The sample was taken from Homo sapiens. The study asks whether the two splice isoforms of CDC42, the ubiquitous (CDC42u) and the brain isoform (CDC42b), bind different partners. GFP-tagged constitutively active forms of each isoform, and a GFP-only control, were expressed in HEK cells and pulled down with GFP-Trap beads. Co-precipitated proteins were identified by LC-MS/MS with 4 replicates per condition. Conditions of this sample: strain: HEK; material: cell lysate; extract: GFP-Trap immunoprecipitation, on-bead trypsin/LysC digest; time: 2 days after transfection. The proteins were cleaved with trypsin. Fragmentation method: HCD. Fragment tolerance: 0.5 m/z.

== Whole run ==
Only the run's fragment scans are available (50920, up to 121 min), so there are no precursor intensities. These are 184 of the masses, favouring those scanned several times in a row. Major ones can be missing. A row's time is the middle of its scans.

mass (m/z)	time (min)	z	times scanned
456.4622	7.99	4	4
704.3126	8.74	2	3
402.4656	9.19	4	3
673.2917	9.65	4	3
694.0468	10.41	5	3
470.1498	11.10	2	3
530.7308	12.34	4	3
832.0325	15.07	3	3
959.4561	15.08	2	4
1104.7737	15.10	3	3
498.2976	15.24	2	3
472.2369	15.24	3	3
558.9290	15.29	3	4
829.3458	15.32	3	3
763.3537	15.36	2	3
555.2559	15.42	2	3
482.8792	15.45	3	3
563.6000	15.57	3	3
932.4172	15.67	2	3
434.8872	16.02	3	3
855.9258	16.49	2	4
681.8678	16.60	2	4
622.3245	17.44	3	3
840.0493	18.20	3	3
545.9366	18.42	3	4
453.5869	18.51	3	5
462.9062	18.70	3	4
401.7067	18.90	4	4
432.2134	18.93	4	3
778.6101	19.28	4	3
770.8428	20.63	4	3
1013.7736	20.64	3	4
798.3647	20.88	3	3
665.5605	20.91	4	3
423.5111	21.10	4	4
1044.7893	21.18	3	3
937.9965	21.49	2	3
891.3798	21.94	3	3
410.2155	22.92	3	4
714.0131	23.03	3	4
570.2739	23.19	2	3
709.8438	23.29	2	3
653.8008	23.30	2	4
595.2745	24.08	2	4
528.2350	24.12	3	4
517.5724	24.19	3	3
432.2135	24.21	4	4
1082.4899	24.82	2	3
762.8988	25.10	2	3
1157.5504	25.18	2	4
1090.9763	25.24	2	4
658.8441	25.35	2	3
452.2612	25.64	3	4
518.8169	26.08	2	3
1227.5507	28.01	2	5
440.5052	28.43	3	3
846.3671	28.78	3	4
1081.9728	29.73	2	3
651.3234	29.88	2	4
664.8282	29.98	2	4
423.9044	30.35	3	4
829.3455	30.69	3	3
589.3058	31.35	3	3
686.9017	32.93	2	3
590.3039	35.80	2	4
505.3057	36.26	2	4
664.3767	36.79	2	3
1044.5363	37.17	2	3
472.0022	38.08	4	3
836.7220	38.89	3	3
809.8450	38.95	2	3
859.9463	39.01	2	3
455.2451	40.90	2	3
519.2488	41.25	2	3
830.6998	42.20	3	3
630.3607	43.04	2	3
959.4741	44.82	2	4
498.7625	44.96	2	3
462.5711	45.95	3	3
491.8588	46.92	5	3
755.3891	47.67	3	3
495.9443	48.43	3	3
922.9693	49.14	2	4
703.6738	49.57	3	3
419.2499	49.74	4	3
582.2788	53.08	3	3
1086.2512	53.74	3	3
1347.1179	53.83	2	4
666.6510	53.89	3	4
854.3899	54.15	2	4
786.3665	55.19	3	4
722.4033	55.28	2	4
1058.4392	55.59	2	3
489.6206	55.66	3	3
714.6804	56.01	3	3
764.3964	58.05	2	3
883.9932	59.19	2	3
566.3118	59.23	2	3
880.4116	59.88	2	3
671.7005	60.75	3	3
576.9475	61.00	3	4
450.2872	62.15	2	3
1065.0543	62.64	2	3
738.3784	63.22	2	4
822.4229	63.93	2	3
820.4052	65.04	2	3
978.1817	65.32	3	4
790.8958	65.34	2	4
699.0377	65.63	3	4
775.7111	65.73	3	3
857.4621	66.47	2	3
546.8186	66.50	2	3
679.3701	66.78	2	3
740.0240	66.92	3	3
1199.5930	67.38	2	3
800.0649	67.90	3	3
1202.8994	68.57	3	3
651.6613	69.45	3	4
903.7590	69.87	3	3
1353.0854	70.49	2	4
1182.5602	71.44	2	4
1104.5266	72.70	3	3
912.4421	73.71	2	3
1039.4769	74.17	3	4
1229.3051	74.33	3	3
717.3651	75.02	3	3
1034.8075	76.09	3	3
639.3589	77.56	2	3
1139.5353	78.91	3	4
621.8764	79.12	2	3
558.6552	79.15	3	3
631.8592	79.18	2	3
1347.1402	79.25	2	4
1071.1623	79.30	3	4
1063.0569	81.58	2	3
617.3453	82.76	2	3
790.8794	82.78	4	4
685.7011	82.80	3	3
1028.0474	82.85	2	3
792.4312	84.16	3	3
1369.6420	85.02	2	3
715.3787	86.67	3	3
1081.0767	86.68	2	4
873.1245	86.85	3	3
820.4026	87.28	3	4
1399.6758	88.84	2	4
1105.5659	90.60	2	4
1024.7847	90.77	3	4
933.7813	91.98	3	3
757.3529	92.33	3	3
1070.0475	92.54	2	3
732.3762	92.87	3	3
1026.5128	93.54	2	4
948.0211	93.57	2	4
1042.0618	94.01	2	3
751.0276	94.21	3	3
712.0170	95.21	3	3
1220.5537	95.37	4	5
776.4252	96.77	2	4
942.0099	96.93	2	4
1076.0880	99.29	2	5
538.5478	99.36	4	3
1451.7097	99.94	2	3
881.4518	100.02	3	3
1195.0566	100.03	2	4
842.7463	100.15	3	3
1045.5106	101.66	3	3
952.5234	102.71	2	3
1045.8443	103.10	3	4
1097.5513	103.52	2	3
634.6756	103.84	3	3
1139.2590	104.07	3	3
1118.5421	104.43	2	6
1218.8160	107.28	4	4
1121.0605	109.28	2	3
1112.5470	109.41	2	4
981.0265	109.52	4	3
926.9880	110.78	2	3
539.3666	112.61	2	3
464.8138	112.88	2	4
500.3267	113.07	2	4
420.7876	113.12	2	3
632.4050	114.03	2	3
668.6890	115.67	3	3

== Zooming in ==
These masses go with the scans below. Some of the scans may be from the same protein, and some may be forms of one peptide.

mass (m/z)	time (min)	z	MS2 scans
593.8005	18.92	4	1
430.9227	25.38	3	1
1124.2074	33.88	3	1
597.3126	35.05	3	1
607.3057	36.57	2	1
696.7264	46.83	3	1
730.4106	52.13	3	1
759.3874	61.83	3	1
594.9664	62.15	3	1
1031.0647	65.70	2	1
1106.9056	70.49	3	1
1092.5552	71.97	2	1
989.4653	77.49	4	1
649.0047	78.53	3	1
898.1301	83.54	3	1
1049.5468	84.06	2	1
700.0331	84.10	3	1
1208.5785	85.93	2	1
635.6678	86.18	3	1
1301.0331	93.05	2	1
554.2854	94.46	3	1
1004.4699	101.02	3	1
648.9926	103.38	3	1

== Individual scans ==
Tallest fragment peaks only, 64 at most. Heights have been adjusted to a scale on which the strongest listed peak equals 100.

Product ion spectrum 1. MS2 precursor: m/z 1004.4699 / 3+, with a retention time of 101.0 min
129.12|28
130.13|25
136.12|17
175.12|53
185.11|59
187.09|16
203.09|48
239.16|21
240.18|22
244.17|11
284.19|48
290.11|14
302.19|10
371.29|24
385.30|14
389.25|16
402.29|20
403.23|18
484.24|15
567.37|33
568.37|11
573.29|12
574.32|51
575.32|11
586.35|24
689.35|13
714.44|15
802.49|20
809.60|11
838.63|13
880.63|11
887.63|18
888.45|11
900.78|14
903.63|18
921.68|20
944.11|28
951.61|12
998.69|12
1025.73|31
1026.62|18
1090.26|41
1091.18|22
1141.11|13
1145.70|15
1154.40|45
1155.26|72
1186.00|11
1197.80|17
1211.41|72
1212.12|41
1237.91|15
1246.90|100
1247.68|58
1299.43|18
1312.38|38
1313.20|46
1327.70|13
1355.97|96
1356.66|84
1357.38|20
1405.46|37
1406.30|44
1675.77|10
Peak identities: y(1)+ 175.12 | y(3)+ 402.29 | y(5)+ 574.32 | y(6)+ 689.35 | y(7)+ 802.49 | y(8)+ 903.63 | y(20)++ 1155.26 | y(21)++ 1212.12 | y(24)++ 1355.97 | y(25)++ 1405.46 | b(2)+ 203.09 | b(3)+ 302.19 | b(4)+ 371.29 | y(3)-NH3+ 385.30 | b(2)-H2O+ 185.11 | b(3)-H2O+ 284.19 | prec-H2O+++ 998.69 | imm(Y) 136.12 | y(5)+ M+1 575.32
Leading candidate: TTVS[-18.0106]M[+15.9949]ALEEYLVCHGIPCYTLDGDNIR (very low, 35%)
Source protein: Bifunctional 3'-phosphoadenosine 5'-phosphosulfate synthase 1 (PAPSS1, O43252), if the peptide is right

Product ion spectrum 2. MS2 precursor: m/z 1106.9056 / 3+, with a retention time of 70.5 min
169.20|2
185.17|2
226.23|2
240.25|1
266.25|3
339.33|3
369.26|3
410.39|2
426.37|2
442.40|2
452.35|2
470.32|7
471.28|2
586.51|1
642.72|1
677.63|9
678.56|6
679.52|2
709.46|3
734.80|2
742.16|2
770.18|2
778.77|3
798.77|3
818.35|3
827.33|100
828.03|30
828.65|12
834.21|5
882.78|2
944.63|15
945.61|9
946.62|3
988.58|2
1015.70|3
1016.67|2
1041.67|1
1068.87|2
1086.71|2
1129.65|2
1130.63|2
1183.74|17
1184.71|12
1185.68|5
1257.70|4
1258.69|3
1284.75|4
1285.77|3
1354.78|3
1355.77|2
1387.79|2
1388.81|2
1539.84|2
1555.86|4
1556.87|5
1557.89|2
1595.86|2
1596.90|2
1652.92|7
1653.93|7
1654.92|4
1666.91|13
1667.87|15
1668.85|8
Peak identities: y(7)++ 339.33 | y(10)+ 944.63 | y(11)+ 1015.70 | y(12)+ 1086.71 | y(13)+ 1183.74 | y(14)+ 1284.75 | y(15)+ 1387.79 | y(17)+ 1555.86 | y(18)+ 1652.92 | y(18)++ 827.33 | b(3)+ 226.23 | b(5)+ 410.39 | b(12)+ 1041.67 | b(14)+ 1257.70 | b(15)+ 1354.78 | b(18)+ 1666.91 | b(18)++ 834.21 | y(7)+ or b(15)++ 677.63 | y(10)+ M+1 945.61 | y(11)+ M+1 1016.67 | y(13)+ M+1 1184.71 | b(14)+ M+1 1258.69 | y(14)+ M+1 1285.77 | b(15)+ M+1 1355.77 | y(15)+ M+1 1388.81 | y(17)+ M+1 1556.87 | y(18)+ M+1 1653.93 | b(18)+ M+1 1667.87
Leading candidate: GAPSPGVLGPHASEPQLAPPACTPAAPAVPGPPGPR (high, 90%)
Source protein: Serine/threonine-protein kinase PAK 4 (PAK4, O96013)

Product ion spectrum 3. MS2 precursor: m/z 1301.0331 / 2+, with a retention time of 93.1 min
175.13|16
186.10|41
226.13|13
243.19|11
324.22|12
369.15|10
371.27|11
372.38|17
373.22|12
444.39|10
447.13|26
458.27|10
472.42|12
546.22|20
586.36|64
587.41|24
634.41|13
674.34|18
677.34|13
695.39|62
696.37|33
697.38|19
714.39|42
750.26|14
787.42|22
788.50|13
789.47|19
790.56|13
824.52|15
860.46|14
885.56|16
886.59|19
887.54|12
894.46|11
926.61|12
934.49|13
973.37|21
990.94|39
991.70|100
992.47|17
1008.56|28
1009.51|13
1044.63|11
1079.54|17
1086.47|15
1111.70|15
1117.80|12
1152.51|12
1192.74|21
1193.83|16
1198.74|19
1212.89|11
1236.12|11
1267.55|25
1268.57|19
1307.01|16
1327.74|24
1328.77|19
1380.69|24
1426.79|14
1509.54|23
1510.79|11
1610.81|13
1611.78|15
Peak identities: y(5)+ 634.41 | y(7)+ 894.46 | y(9)+ 1152.51 | y(10)+ 1267.55 | y(11)+ 1380.69 | y(12)+ 1509.54 | y(13)+ 1610.81 | y(15)++ 926.61 | y(16)++ 990.94 | b(7)+ 750.26 | b(8)-H2O+ 860.46 | b(9)-H2O+ 973.37 | b(2)+ or y(1)+ 175.13 | y(10)+ M+1 1268.57 | y(13)+ M+1 1611.78
Leading candidate: SSSDDEEQLTELDEEMENEICR (high, 90%)
Source protein: Protein SAAL1 (SAAL1, Q96ER3)

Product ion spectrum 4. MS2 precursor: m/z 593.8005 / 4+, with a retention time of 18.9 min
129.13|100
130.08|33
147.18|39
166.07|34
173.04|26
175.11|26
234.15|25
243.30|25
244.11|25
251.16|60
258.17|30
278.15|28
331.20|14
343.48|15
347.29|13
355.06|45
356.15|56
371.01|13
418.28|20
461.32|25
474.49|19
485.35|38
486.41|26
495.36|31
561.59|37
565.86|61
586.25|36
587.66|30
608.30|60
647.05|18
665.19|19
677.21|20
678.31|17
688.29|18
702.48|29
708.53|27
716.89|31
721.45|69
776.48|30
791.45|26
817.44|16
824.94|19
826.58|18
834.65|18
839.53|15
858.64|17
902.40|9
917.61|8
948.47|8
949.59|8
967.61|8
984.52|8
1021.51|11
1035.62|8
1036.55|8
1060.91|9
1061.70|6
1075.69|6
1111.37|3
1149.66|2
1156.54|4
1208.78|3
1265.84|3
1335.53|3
Peak identities: y(1)+ 147.18 | y(2)+ 278.15 | y(5)+ 608.30 | y(6)+ 721.45 | y(9)+ 1035.62 | y(11)++ 647.05 | y(14)++ 824.94 | y(17)+++ 665.19 | b(2)+ 251.16 | b(4)+ 495.36 | b(14)++ 826.58 | y(1)-H2O+ 129.13 | b(16)-H2O++ 917.61 | y(7)-NH3+ or b(14)-H2O++ 817.44 | y(8)+ or b(8)-H2O+ 948.47
Leading candidate: IHEDTKEINEKSNILSNEMK (very high, 99%)
Source protein: Structural maintenance of chromosomes protein 4 (SMC4, Q9NTJ3)

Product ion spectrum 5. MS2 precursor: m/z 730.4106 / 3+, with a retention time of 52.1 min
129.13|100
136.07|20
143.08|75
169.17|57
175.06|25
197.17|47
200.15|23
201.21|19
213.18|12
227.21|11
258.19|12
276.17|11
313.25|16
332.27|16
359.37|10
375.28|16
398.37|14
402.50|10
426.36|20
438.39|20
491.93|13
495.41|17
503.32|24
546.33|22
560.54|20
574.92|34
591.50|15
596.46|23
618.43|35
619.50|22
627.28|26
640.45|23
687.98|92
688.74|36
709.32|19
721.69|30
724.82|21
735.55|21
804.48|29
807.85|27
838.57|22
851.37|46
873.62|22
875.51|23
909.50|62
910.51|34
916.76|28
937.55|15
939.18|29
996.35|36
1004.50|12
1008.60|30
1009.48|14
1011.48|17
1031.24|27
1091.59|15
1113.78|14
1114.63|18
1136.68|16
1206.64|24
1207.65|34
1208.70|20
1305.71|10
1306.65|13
Peak identities: y(3)+ 332.27 | y(4)+ 495.41 | y(5)+ 596.46 | y(6)+ 709.32 | y(7)+ 838.57 | y(8)+ 909.50 | y(9)+ 1008.60 | y(10)+ 1136.68 | y(11)+ 1207.65 | y(12)+ 1306.65 | y(17)++ 939.18 | y(19)++ 1031.24 | y(19)+++ 687.98 | b(2)+ 200.15 | b(3)+ 313.25 | b(4)+ 426.36 | b(9)++ 491.93 | b(11)++ 591.50 | y(1)-H2O+ 129.13 | y(2)-NH3+ 258.19 | a(4)+ 398.37 | prec-H2O+++ 724.82 | imm(Y) 136.07 | y(8)+ M+1 910.51 | y(9)+ M+1 1009.48 | y(11)+ M+1 1208.70
Leading candidate: KALIEAEKVAQVAEITYGQK (very high, 99%)
Source protein: Erlin-2 (ERLIN2, O94905)

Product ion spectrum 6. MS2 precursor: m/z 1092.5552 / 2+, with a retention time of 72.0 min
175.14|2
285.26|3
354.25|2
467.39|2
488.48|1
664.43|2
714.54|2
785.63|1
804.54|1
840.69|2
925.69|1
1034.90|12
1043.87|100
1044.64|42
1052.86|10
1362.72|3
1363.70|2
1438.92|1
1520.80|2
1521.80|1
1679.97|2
Peak identities: y(1)+ 175.14 | y(4)+ 488.48 | y(6)+ 714.54 | y(11)+ 1362.72 | y(13)+ 1520.80 | b(2)+ 285.26 | b(5)+ 664.43 | b(3)-H3PO4+ 354.25 | b(4)-H3PO4+ 467.39 | b(7)-H2O+ 804.54 | b(14)-NH3+ 1679.97 | prec-H3PO4++ 1043.87 | y(11)+ M+1 1363.70 | y(13)+ M+1 1521.80
Leading candidate: RKS[Phospho]LVGTPYWMAPELISR (high, 95%)
Source protein: Serine/threonine-protein kinase PAK 4 (PAK4, O96013)

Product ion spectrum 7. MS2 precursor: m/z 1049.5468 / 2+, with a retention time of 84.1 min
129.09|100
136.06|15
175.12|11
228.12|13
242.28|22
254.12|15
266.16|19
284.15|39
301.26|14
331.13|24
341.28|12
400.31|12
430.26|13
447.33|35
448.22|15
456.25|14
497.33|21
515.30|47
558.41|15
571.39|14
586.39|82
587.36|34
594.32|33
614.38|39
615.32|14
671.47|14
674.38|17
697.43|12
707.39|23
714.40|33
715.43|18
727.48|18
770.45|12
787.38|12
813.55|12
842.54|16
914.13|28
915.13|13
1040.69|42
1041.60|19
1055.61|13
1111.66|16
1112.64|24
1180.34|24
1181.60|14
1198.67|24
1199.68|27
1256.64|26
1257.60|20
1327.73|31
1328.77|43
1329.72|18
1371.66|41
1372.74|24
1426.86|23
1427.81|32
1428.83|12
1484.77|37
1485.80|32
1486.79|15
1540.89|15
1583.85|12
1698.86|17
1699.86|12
Peak identities: y(2)+ 284.15 | y(3)+ 447.33 | y(4)+ 594.32 | y(5)+ 707.39 | y(10)+ 1256.64 | y(11)+ 1371.66 | y(12)+ 1484.77 | y(13)+ 1583.85 | y(14)+ 1698.86 | y(15)++ 914.13 | b(4)+ 400.31 | b(5)+ 515.30 | b(6)+ 614.38 | b(7)+ 727.48 | b(8)+ 842.54 | b(11)++ 558.41 | y(1)-H2O+ 129.09 | y(2)-H2O+ 266.16 | y(3)-NH3+ 430.26 | b(3)-H2O+ 254.12 | b(5)-H2O+ 497.33 | a(6)+ 586.39 | prec-H2O++ 1040.69 | imm(Y) 136.06 | b(6)+ M+1 615.32 | y(10)+ M+1 1257.60 | y(11)+ M+1 1372.74 | y(12)+ M+1 1485.80 | y(14)+ M+1 1699.86
Leading candidate: ASIKDVLDSEGYLLFYHK (very high, 99%)
Source protein: Ubiquitin carboxyl-terminal hydrolase 22 (USP22, Q9UPT9) (or a close relative)

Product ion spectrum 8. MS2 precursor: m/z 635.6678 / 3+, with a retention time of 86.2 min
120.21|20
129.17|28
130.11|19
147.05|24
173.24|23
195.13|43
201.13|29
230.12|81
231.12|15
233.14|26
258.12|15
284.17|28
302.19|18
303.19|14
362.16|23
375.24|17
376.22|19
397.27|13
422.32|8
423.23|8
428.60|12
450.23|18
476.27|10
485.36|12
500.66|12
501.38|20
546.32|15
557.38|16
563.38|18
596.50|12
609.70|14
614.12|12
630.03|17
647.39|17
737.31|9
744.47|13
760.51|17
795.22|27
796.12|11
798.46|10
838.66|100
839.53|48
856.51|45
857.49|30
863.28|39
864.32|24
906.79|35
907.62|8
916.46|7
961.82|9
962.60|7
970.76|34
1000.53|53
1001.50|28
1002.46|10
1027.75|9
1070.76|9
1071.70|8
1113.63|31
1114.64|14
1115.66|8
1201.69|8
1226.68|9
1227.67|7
Peak identities: y(1)+ 147.05 | y(3)+ 362.16 | y(5)+ 546.32 | y(6)+ 647.39 | y(7)+ 760.51 | y(8)+ 863.28 | y(9)+ 1000.53 | y(9)++ 500.66 | y(10)+ 1113.63 | y(10)++ 557.38 | y(11)+ 1226.68 | y(11)++ 614.12 | y(13)++ 744.47 | y(14)++ 795.22 | y(15)++ 838.66 | b(2)+ 230.12 | y(2)-NH3+ 258.12 | y(8)-H2O++ 423.23 | imm(F) 120.21 | y(8)+ M+1 864.32 | y(9)+ M+1 1001.50 | y(10)+ M+1 1114.64 | y(11)+ M+1 1227.67
Leading candidate: TQSTNFLIHCLTALSQK (high, 90%)
Source protein: Unconventional myosin-IXb (MYO9B, Q13459)

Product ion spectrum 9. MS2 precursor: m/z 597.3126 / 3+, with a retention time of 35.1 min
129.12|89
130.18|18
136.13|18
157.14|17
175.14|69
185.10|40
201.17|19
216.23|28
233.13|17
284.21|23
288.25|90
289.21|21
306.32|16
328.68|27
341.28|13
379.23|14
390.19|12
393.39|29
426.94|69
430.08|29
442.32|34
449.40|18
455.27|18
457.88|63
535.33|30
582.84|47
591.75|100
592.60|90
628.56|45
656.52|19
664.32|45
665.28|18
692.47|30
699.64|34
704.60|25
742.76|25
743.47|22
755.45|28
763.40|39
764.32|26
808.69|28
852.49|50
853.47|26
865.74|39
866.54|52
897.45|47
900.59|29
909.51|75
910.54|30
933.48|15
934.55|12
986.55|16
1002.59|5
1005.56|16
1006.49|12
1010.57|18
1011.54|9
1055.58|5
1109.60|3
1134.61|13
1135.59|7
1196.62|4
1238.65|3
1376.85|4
Peak identities: y(1)+ 175.14 | y(2)+ 306.32 | y(4)+ 535.33 | y(5)+ 664.32 | y(6)+ 763.40 | y(8)+ 1005.56 | y(9)+ 1134.61 | y(11)+ 1376.85 | b(5)+ 656.52 | b(5)++ 328.68 | b(6)++ 393.39 | b(7)++ 457.88 | b(10)++ 628.56 | b(11)++ 692.47 | b(12)++ 742.76 | y(1)-H2O+ 157.14 | y(2)-H2O+ 288.25 | y(3)-NH3+ 390.19 | b(9)-NH3+ 1109.60 | b(10)-NH3+ 1238.65 | a(1)+ 129.12 | b(13)++ or y(13)-H2O++ 808.69 | prec-H2O+++ 591.75 | y(5)+ M+1 665.28 | y(8)+ M+1 1006.49 | y(9)+ M+1 1135.59
Leading candidate: RTRLEEEIVEQTMR (very high, 99%)
Source protein: Cell division control protein 45 homolog (CDC45, O75419)

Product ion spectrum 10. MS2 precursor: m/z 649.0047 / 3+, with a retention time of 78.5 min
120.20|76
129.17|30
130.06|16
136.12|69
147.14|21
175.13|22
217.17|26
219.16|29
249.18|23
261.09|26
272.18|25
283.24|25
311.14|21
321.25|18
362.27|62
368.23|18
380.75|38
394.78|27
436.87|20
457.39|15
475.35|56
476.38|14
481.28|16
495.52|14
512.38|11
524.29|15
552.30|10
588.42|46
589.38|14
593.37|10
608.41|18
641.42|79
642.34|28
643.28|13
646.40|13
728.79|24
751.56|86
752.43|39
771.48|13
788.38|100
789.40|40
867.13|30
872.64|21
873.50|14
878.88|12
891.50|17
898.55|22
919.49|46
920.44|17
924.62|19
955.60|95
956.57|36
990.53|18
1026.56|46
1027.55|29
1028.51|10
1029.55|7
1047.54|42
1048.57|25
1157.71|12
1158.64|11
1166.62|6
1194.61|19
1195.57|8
Peak identities: y(1)+ 147.14 | y(2)+ 261.09 | y(3)+ 362.27 | y(4)+ 475.35 | y(5)+ 588.42 | y(6)+ 751.56 | y(7)+ 898.55 | y(8)+ 955.60 | y(9)+ 1026.56 | y(10)+ 1157.71 | b(4)+ 512.38 | b(5)+ 641.42 | b(5)++ 321.25 | b(6)+ 788.38 | b(6)++ 394.78 | b(7)+ 919.49 | b(8)+ 990.53 | b(9)+ 1047.54 | b(9)++ 524.29 | b(10)+ 1194.61 | y(1)-H2O+ 129.17 | y(4)-H2O+ 457.39 | b(6)-NH3+ 771.48 | a(10)+ 1166.62 | imm(F) 120.20 | imm(Y) 136.12 | y(4)+ M+1 476.38 | y(5)+ M+1 589.38 | b(5)+ M+1 642.34 | y(6)+ M+1 752.43 | b(6)+ M+1 789.40 | b(7)+ M+1 920.44 | y(8)+ M+1 956.57 | y(9)+ M+1 1027.55 | b(9)+ M+1 1048.57 | b(10)+ M+1 1195.57
Leading candidate: QRLNEFMAGFYIITNK (very high, 98%)
Source protein: Structural maintenance of chromosomes protein 4 (SMC4, Q9NTJ3)

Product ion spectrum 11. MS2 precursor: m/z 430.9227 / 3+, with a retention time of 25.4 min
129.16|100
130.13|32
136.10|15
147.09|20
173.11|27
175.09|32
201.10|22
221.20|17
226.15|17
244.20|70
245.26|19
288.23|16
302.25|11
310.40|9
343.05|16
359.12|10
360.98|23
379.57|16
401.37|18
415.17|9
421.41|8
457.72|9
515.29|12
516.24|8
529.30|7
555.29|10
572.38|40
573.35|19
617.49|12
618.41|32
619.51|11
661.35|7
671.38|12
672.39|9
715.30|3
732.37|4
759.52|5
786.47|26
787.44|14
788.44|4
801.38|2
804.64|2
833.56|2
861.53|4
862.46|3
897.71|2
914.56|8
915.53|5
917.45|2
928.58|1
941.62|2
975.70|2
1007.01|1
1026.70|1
Peak identities: y(1)+ 175.09 | y(2)+ 288.23 | y(3)+ 401.37 | y(4)+ 515.29 | y(5)+ 572.38 | y(6)+ 671.38 | y(7)+ 786.47 | y(8)+ 914.56 | y(8)++ 457.72 | b(7)-NH3+ 759.52 | y(5)+ M+1 573.35 | y(7)+ M+1 787.44 | y(8)+ M+1 915.53
Leading candidate: KTFKDVGNLLR (very high, 99%)
Source protein: Structural maintenance of chromosomes protein 4 (SMC4, Q9NTJ3)

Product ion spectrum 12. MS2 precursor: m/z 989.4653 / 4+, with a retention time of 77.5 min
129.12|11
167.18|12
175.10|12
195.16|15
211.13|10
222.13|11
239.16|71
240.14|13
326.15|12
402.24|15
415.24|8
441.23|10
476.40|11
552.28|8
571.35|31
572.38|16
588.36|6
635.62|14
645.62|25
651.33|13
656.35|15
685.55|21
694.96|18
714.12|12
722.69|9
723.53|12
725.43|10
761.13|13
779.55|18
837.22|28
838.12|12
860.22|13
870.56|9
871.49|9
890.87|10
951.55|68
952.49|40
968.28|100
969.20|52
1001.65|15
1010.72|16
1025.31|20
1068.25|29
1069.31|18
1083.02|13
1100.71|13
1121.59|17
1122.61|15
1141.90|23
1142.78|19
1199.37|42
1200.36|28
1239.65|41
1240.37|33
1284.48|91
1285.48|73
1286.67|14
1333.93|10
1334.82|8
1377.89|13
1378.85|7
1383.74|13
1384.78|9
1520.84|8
Peak identities: nothing assigned
Leading candidate: no peptide assigned

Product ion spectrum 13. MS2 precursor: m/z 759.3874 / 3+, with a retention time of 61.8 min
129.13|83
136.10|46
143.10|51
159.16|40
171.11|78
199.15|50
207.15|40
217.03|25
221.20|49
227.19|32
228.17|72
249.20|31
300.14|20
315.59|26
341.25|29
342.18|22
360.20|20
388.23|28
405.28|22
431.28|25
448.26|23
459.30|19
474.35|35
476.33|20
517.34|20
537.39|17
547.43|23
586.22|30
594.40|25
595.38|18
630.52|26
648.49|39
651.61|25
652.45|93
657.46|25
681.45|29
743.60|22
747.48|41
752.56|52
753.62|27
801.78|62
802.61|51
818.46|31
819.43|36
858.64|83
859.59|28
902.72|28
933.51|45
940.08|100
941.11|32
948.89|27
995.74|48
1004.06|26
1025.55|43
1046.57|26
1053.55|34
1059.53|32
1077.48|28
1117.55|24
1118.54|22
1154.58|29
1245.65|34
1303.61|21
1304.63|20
Peak identities: y(4)+ 474.35 | y(7)+ 818.46 | y(8)+ 933.51 | y(9)+ 1046.57 | y(10)+ 1117.55 | y(12)+ 1245.65 | y(13)+++ 459.30 | y(14)++ 752.56 | y(15)++ 801.78 | y(16)++ 858.64 | y(17)++ 940.08 | y(18)++ 1004.06 | y(19)++ 1053.55 | b(2)+ 171.11 | y(14)-H2O++ 743.60 | b(6)-NH3+ 657.46 | a(2)+ 143.10 | imm(Y) 136.10
Leading candidate: AVVQYLVEEGAAIDQTDKNGR (very high, 99%)
Source protein: Protein TANC1 (TANC1, Q9C0D5)

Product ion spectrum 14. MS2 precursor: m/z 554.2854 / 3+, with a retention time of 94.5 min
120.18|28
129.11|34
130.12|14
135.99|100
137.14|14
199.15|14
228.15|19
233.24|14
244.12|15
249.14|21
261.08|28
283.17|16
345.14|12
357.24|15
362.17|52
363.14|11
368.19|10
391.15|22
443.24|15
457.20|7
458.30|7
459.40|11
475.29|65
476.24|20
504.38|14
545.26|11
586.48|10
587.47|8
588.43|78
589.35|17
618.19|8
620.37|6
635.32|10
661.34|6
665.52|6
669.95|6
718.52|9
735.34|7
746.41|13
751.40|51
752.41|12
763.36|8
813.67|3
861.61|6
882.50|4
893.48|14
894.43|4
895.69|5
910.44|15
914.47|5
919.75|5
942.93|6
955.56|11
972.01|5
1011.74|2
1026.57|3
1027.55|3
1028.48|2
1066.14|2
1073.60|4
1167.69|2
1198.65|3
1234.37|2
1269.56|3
Against scan 10, this peptide measures about 284.16 Da lighter. Recurring here: that scan's y(2)+, y(3)+, y(4)+, y(5)+, y(6)+, y(8)+ and y(9)+. Moved by the same mass: that scan's b(4)+ to 228.15 (b(2)+ here), b(5)+ to 357.24 (b(3)+ here), b(6)+ to 504.38 (b(4)+ here), b(7)+ to 635.32 (b(5)+ here), b(9)+ to 763.36 (b(7)+ here).
Peak identities: y(2)+ 261.08 | y(3)+ 362.17 | y(4)+ 475.29 | y(5)+ 588.43 | y(6)+ 751.40 | y(8)+ 955.56 | y(9)+ 1026.57 | b(2)+ 228.15 | b(3)+ 357.24 | b(4)+ 504.38 | b(5)+ 635.32 | b(7)+ 763.36 | b(8)+ 910.44 | b(9)+ 1073.60 | y(1)-H2O+ 129.11 | y(2)-NH3+ 244.12 | y(4)-H2O+ 457.20 | b(5)-NH3+ 618.19 | imm(F) 120.18 | imm(Y) 135.99 | y(3)+ M+1 363.14 | y(4)+ M+1 476.24 | y(5)+ M+1 589.35 | y(6)+ M+1 752.41
Leading candidate: LNEFMAGFYIITNK (very high, 99%)
Source protein: Structural maintenance of chromosomes protein 4 (SMC4, Q9NTJ3)

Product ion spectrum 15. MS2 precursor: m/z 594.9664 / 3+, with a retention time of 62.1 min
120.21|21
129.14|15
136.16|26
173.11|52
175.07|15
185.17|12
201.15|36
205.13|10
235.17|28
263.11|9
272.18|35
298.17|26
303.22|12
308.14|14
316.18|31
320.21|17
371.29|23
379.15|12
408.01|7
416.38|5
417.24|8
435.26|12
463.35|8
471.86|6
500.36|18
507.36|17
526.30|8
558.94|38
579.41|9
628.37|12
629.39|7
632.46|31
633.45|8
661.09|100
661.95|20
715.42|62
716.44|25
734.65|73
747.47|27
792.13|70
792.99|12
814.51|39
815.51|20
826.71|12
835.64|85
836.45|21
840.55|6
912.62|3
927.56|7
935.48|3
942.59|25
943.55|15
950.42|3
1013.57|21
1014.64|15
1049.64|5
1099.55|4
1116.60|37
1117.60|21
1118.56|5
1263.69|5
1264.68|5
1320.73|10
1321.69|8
Peak identities: y(1)+ 175.07 | y(2)+ 272.18 | y(3)+ 371.29 | y(4)+ 500.36 | y(5)+ 628.37 | y(6)+ 715.42 | y(7)+ 814.51 | y(7)++ 408.01 | y(8)+ 942.59 | y(8)++ 471.86 | y(9)+ 1013.57 | y(9)++ 507.36 | y(10)+ 1116.60 | y(10)++ 558.94 | y(11)+ 1263.69 | y(11)++ 632.46 | y(12)+ 1320.73 | y(12)++ 661.09 | y(13)++ 734.65 | y(14)++ 792.13 | y(15)++ 835.64 | b(2)+ 201.15 | b(3)+ 316.18 | y(10)-NH3+ 1099.55 | b(3)-H2O+ 298.17 | b(14)-H2O++ 747.47 | a(2)+ 173.11 | imm(F) 120.21 | y(6)+ M+1 716.44 | y(7)+ M+1 815.51 | y(8)+ M+1 943.55 | y(9)+ M+1 1014.64 | y(10)+ M+1 1117.60 | y(11)+ M+1 1264.68 | y(12)+ M+1 1321.69
Leading candidate: LSDFGFCAQVSKEVPR (high, 90%)
Source protein: Serine/threonine-protein kinase PAK 4 (PAK4, O96013)

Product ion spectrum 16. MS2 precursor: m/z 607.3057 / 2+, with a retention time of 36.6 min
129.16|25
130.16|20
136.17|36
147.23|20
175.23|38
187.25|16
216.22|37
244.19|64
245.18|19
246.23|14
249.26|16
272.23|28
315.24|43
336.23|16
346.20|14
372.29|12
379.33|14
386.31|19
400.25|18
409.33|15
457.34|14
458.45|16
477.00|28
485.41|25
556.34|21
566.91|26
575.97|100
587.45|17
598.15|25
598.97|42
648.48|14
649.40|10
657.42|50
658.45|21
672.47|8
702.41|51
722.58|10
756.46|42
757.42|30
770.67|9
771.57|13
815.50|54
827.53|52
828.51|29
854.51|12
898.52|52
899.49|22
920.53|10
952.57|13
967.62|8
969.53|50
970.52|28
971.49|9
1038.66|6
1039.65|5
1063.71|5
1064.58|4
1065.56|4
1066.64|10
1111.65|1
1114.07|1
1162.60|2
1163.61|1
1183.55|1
Peak identities: nothing assigned
Leading candidate: no peptide assigned

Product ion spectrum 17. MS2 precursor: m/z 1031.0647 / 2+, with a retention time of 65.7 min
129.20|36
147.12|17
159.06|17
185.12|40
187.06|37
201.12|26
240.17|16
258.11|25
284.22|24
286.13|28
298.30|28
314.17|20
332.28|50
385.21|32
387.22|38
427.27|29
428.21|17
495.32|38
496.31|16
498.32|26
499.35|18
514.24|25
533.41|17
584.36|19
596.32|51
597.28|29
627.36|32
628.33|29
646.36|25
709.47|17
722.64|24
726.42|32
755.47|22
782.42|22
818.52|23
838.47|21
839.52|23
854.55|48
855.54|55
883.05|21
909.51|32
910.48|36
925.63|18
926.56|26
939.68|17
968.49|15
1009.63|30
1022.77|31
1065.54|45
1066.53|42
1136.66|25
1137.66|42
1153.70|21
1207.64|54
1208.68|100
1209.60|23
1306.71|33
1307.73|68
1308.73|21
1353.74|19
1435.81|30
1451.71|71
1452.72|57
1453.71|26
Compared with scan 5, this peptide measures about 128.10 Da lighter. The peaks in common include that scan's y(4)+, y(5)+, y(6)+, y(7)+, y(8)+, y(10)+, y(11)+ and y(12)+. Moved by the same mass: that scan's b(3)+ to 185.12 (b(2)+ here), b(4)+ to 298.30 (b(3)+ here).
Peak identities: y(1)+ 147.12 | y(3)+ 332.28 | y(4)+ 495.32 | y(5)+ 596.32 | y(6)+ 709.47 | y(7)+ 838.47 | y(8)+ 909.51 | y(10)+ 1136.66 | y(11)+ 1207.64 | y(12)+ 1306.71 | y(14)++ 782.42 | b(2)+ 185.12 | b(3)+ 298.30 | b(4)+ 427.27 | b(5)+ 498.32 | b(6)+ 627.36 | b(7)+ 755.47 | b(8)+ 854.55 | b(9)+ 925.63 | y(1)-H2O+ 129.20 | y(2)-NH3+ 258.11 | y(3)-H2O+ 314.17 | y(4)+ M+1 496.31
Leading candidate: ALIEAEKVAQVAEITYGQK (very high, 99%)
Source protein: Erlin-2 (ERLIN2, O94905)

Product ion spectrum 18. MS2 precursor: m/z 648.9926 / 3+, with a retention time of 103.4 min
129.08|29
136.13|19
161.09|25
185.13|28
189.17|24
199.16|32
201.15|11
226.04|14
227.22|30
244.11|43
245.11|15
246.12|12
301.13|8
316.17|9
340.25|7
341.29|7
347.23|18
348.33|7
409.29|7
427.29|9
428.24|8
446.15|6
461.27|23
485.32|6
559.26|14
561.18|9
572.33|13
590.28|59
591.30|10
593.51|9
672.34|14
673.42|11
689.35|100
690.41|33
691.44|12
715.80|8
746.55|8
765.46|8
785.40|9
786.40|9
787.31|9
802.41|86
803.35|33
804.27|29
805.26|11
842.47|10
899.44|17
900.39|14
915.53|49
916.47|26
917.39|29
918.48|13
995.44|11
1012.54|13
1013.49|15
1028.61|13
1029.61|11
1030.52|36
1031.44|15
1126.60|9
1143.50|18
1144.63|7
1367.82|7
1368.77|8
Peak identities: y(2)+ 244.11 | y(3)+ 347.23 | y(4)+ 461.27 | y(5)+ 590.28 | y(6)+ 689.35 | y(7)+ 802.41 | y(8)+ 915.53 | y(9)+ 1028.61 | y(12)+ 1367.82 | b(2)+ 189.17 | b(9)+ 917.39 | b(10)+ 1030.52 | b(11)+ 1143.50 | y(1)-H2O+ 129.08 | y(2)-NH3+ 227.22 | y(6)-NH3+ 672.34 | b(6)-NH3+ 561.18 | b(8)-H2O+ 786.40 | b(9)-H2O+ 899.44 | b(10)-NH3+ 1013.49 | a(2)+ 161.09 | b(11)++ or y(5)-H2O+ 572.33 | y(7)-NH3+ or y(14)++ 785.40 | y(5)+ M+1 591.30 | y(6)+ M+1 690.41 | y(7)+ M+1 803.35 | y(8)+ M+1 916.47 | b(9)+ M+1 918.48 | b(10)+ M+1 1031.44 | b(11)+ M+1 1144.63
Leading candidate: GMGMNSPELLLLVENCPK (high, 90%)
Source protein: Symplekin (SYMPK, Q92797)

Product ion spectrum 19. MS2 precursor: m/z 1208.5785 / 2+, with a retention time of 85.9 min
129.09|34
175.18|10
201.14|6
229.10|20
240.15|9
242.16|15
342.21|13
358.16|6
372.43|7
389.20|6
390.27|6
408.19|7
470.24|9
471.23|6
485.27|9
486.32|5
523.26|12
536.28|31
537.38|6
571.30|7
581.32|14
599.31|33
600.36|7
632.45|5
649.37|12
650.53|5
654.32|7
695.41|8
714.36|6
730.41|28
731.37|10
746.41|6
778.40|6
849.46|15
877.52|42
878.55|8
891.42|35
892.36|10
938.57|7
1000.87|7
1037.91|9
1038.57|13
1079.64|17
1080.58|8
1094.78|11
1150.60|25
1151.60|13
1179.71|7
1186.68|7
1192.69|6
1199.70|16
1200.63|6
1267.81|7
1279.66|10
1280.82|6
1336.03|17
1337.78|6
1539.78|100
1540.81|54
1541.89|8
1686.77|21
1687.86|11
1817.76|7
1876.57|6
Peak identities: y(1)+ 175.18 | y(5)+ 523.26 | y(9)+ 891.42 | y(11)+ 1079.64 | y(12)+ 1150.60 | y(13)+ 1279.66 | y(15)+ 1539.78 | y(16)+ 1686.77 | y(17)+ 1817.76 | y(19)++ 1037.91 | y(20)++ 1094.78 | b(2)+ 229.10 | b(3)+ 342.21 | b(4)+ 470.24 | b(5)+ 599.31 | b(6)+ 730.41 | b(7)+ 877.52 | b(11)+ 1337.78 | b(5)-H2O+ 581.32 | a(2)+ 201.14 | a(5)+ 571.30 | a(7)+ 849.46 | prec-H2O++ 1199.70 | b(5)+ M+1 600.36 | b(6)+ M+1 731.37 | b(7)+ M+1 878.55 | y(9)+ M+1 892.36 | y(11)+ M+1 1080.58 | y(12)+ M+1 1151.60 | y(13)+ M+1 1280.82 | y(15)+ M+1 1540.81 | y(16)+ M+1 1687.86
Leading candidate: DILKEMFPYEASTPTGISASCR (high, 90%)
Source protein: Lamina-associated polypeptide 2, isoforms beta/gamma (TMPO, P42167)

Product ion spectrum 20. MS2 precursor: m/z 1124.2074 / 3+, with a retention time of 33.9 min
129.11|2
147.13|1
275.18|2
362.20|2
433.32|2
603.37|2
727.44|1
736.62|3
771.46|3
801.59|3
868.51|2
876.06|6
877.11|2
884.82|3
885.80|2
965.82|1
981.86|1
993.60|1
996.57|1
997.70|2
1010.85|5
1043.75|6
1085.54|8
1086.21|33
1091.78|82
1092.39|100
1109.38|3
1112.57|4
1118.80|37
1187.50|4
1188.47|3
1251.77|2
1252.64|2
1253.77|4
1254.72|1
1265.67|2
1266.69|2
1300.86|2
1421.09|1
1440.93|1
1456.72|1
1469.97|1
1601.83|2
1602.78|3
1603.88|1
Peak identities: nothing assigned
Leading candidate: no confident match

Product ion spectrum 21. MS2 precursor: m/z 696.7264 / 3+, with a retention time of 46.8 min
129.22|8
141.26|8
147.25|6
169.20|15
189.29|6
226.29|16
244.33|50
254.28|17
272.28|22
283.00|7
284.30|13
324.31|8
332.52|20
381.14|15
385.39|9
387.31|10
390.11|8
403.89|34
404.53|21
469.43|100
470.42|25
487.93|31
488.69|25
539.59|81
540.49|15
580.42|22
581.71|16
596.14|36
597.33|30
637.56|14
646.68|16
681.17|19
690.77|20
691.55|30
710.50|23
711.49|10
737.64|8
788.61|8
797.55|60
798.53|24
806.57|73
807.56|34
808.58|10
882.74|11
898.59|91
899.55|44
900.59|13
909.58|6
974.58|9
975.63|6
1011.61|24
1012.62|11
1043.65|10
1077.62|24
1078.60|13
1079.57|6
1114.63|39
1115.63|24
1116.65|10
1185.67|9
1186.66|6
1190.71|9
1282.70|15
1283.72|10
Peak identities: y(1)+ 147.25 | y(2)+ 244.33 | y(5)+ 469.43 | y(7)+ 710.50 | y(8)+ 797.55 | y(9)+ 898.59 | y(10)+ 1011.61 | y(11)+ 1114.63 | y(12)+ 1185.67 | y(13)+ 1282.70 | b(2)+ 254.28 | b(6)+ 691.55 | b(7)+ 806.57 | b(7)++ 403.89 | b(9)+ 974.58 | b(9)++ 487.93 | b(10)+ 1077.62 | b(10)++ 539.59 | b(11)+ 1190.71 | b(11)++ 596.14 | b(12)++ 646.68 | y(6)-NH3+ 580.42 | b(7)-H2O+ 788.61 | b(12)-H2O++ 637.56 | b(13)-H2O++ 681.17 | b(14)-H2O++ 737.64 | y(5)+ M+1 470.42 | y(7)+ M+1 711.49 | y(8)+ M+1 798.53 | b(7)+ M+1 807.56 | y(9)+ M+1 899.55 | b(9)+ M+1 975.63 | y(10)+ M+1 1012.62 | b(10)+ M+1 1078.60 | y(11)+ M+1 1115.63 | y(12)+ M+1 1186.66 | y(13)+ M+1 1283.72
Leading candidate: RPKPLVDPACITSIQPGAPK (high, 90%)
Source protein: Serine/threonine-protein kinase PAK 4 (PAK4, O96013)

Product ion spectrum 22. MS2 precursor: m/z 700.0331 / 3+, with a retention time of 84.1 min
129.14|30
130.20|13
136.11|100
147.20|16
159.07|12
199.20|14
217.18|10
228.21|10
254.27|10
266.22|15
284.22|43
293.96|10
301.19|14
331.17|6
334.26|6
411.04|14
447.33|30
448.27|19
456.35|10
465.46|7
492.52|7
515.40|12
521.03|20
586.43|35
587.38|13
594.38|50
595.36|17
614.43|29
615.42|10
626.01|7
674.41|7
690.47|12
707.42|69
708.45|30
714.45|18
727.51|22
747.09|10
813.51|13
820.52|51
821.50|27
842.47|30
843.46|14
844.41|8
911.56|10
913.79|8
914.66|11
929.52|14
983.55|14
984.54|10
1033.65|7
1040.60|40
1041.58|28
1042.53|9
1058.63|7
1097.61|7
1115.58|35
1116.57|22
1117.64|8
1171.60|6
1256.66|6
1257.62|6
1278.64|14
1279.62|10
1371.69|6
Same neutral mass as scan 7, at another charge and at about the same time. Shared peaks include that scan's b(7)+, b(8)+, y(2)+, y(3)+, y(4)+, y(5)+, y(10)+ and y(11)+.
Peak identities: y(1)+ 147.20 | y(2)+ 284.22 | y(3)+ 447.33 | y(4)+ 594.38 | y(5)+ 707.42 | y(6)+ 820.52 | y(6)++ 411.04 | y(7)+ 983.55 | y(7)++ 492.52 | y(8)+ 1040.60 | y(10)+ 1256.66 | y(11)+ 1371.69 | b(2)+ 159.07 | b(5)+ 515.40 | b(6)+ 614.43 | b(7)+ 727.51 | b(8)+ 842.47 | b(9)+ 929.52 | b(9)++ 465.46 | b(10)+ 1058.63 | b(11)+ 1115.58 | b(12)+ 1278.64 | y(1)-H2O+ 129.14 | y(2)-H2O+ 266.22 | y(5)-NH3+ 690.47 | b(3)-H2O+ 254.27 | b(9)-H2O+ 911.56 | b(9)-H2O++ 456.35 | b(11)-H2O+ 1097.61 | a(6)+ 586.43 | y(8)++ or b(10)-H2O++ 521.03 | imm(Y) 136.11 | y(4)+ M+1 595.36 | b(6)+ M+1 615.42 | y(5)+ M+1 708.45 | y(6)+ M+1 821.50 | b(8)+ M+1 843.46 | y(7)+ M+1 984.54 | y(8)+ M+1 1041.58 | b(11)+ M+1 1116.57 | y(10)+ M+1 1257.62 | b(12)+ M+1 1279.62
Leading candidate: ASIKDVLDSEGYLLFYHK (very high, 99%)
Source protein: Ubiquitin carboxyl-terminal hydrolase 22 (USP22, Q9UPT9) (or a close relative)

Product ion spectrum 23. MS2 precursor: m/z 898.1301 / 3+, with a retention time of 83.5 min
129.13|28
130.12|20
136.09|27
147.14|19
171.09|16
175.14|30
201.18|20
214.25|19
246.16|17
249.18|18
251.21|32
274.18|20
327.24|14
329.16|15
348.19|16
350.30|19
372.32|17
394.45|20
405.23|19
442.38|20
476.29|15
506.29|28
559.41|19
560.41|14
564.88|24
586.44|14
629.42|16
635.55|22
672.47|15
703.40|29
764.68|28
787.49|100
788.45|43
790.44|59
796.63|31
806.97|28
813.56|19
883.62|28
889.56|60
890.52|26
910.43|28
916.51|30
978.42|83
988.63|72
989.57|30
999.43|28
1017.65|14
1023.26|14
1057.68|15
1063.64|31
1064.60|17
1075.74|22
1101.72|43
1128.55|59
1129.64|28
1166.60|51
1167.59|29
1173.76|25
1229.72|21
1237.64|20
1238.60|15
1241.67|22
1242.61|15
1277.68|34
Peak identities: y(1)+ 175.14 | y(3)+ 405.23 | y(4)+ 476.29 | y(6)+ 703.40 | y(7)+ 790.44 | y(8)+ 889.56 | y(9)+ 988.63 | y(10)+ 1101.72 | y(11)+ 1229.72 | b(2)+ 251.21 | b(3)+ 350.30 | b(7)+ 813.56 | b(9)+ 1057.68 | b(13)++ 796.63 | b(13)-H2O++ 787.49 | imm(Y) 136.09 | y(8)+ M+1 890.52 | y(9)+ M+1 989.57
Leading candidate: IHVGYKDLMENYQIVVSNLATER (very high, 99%)
Source protein: Unconventional myosin-IXb (MYO9B, Q13459)

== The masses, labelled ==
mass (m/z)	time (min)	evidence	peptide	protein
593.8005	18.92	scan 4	IHEDTKEINEKSNILSNEMK	SMC4
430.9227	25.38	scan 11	KTFKDVGNLLR	SMC4
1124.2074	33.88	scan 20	unlabelled	-
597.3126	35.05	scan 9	RTRLEEEIVEQTMR	CDC45
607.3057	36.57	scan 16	unlabelled	-
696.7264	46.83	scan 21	RPKPLVDPACITSIQPGAPK	PAK4
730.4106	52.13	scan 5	KALIEAEKVAQVAEITYGQK	ERLIN2
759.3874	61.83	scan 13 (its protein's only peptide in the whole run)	AVVQYLVEEGAAIDQTDKNGR	TANC1 (rests on one peptide)
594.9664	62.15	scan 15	LSDFGFCAQVSKEVPR	PAK4
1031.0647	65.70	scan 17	ALIEAEKVAQVAEITYGQK	ERLIN2
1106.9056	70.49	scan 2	GAPSPGVLGPHASEPQLAPPACTPAAPAVPGPPGPR	PAK4
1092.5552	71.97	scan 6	RKS[Phospho]LVGTPYWMAPELISR	PAK4
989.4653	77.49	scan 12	unlabelled	-
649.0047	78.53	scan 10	QRLNEFMAGFYIITNK	SMC4
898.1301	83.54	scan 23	IHVGYKDLMENYQIVVSNLATER	MYO9B
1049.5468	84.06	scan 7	ASIKDVLDSEGYLLFYHK	USP22 (or a close relative)
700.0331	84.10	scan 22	ASIKDVLDSEGYLLFYHK	USP22 (or a close relative)
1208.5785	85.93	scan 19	DILKEMFPYEASTPTGISASCR	TMPO
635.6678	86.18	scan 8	TQSTNFLIHCLTALSQK	MYO9B
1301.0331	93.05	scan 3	SSSDDEEQLTELDEEMENEICR	SAAL1
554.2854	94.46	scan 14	LNEFMAGFYIITNK	SMC4
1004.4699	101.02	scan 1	TTVS[-18.0106]M[+15.9949]ALEEYLVCHGIPCYTLDGDNIR (only a guess)	PAPSS1, if the peptide is right
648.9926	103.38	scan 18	GMGMNSPELLLLVENCPK	SYMPK

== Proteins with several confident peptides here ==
- Scans 2, 6, 15 and 21: 4 peptides of Serine/threonine-protein kinase PAK 4 (PAK4, O96013). These scans cover residues 49-68, 255-290 and 456-489 of its 591 residues.
- Scans 4, 10, 11 and 14: 4 peptides of Structural maintenance of chromosomes protein 4 (SMC4, Q9NTJ3). These scans cover residues 204-214, 344-363 and 1130-1145 of its 1288 residues.
- Scans 5 and 17: 2 peptides of Erlin-2 (ERLIN2, O94905). These scans cover residues 213-232 of its 339 residues.
- Scans 8 and 23: 2 peptides of Unconventional myosin-IXb (MYO9B, Q13459). These scans cover residues 246-262 and 1558-1580 of its 2157 residues.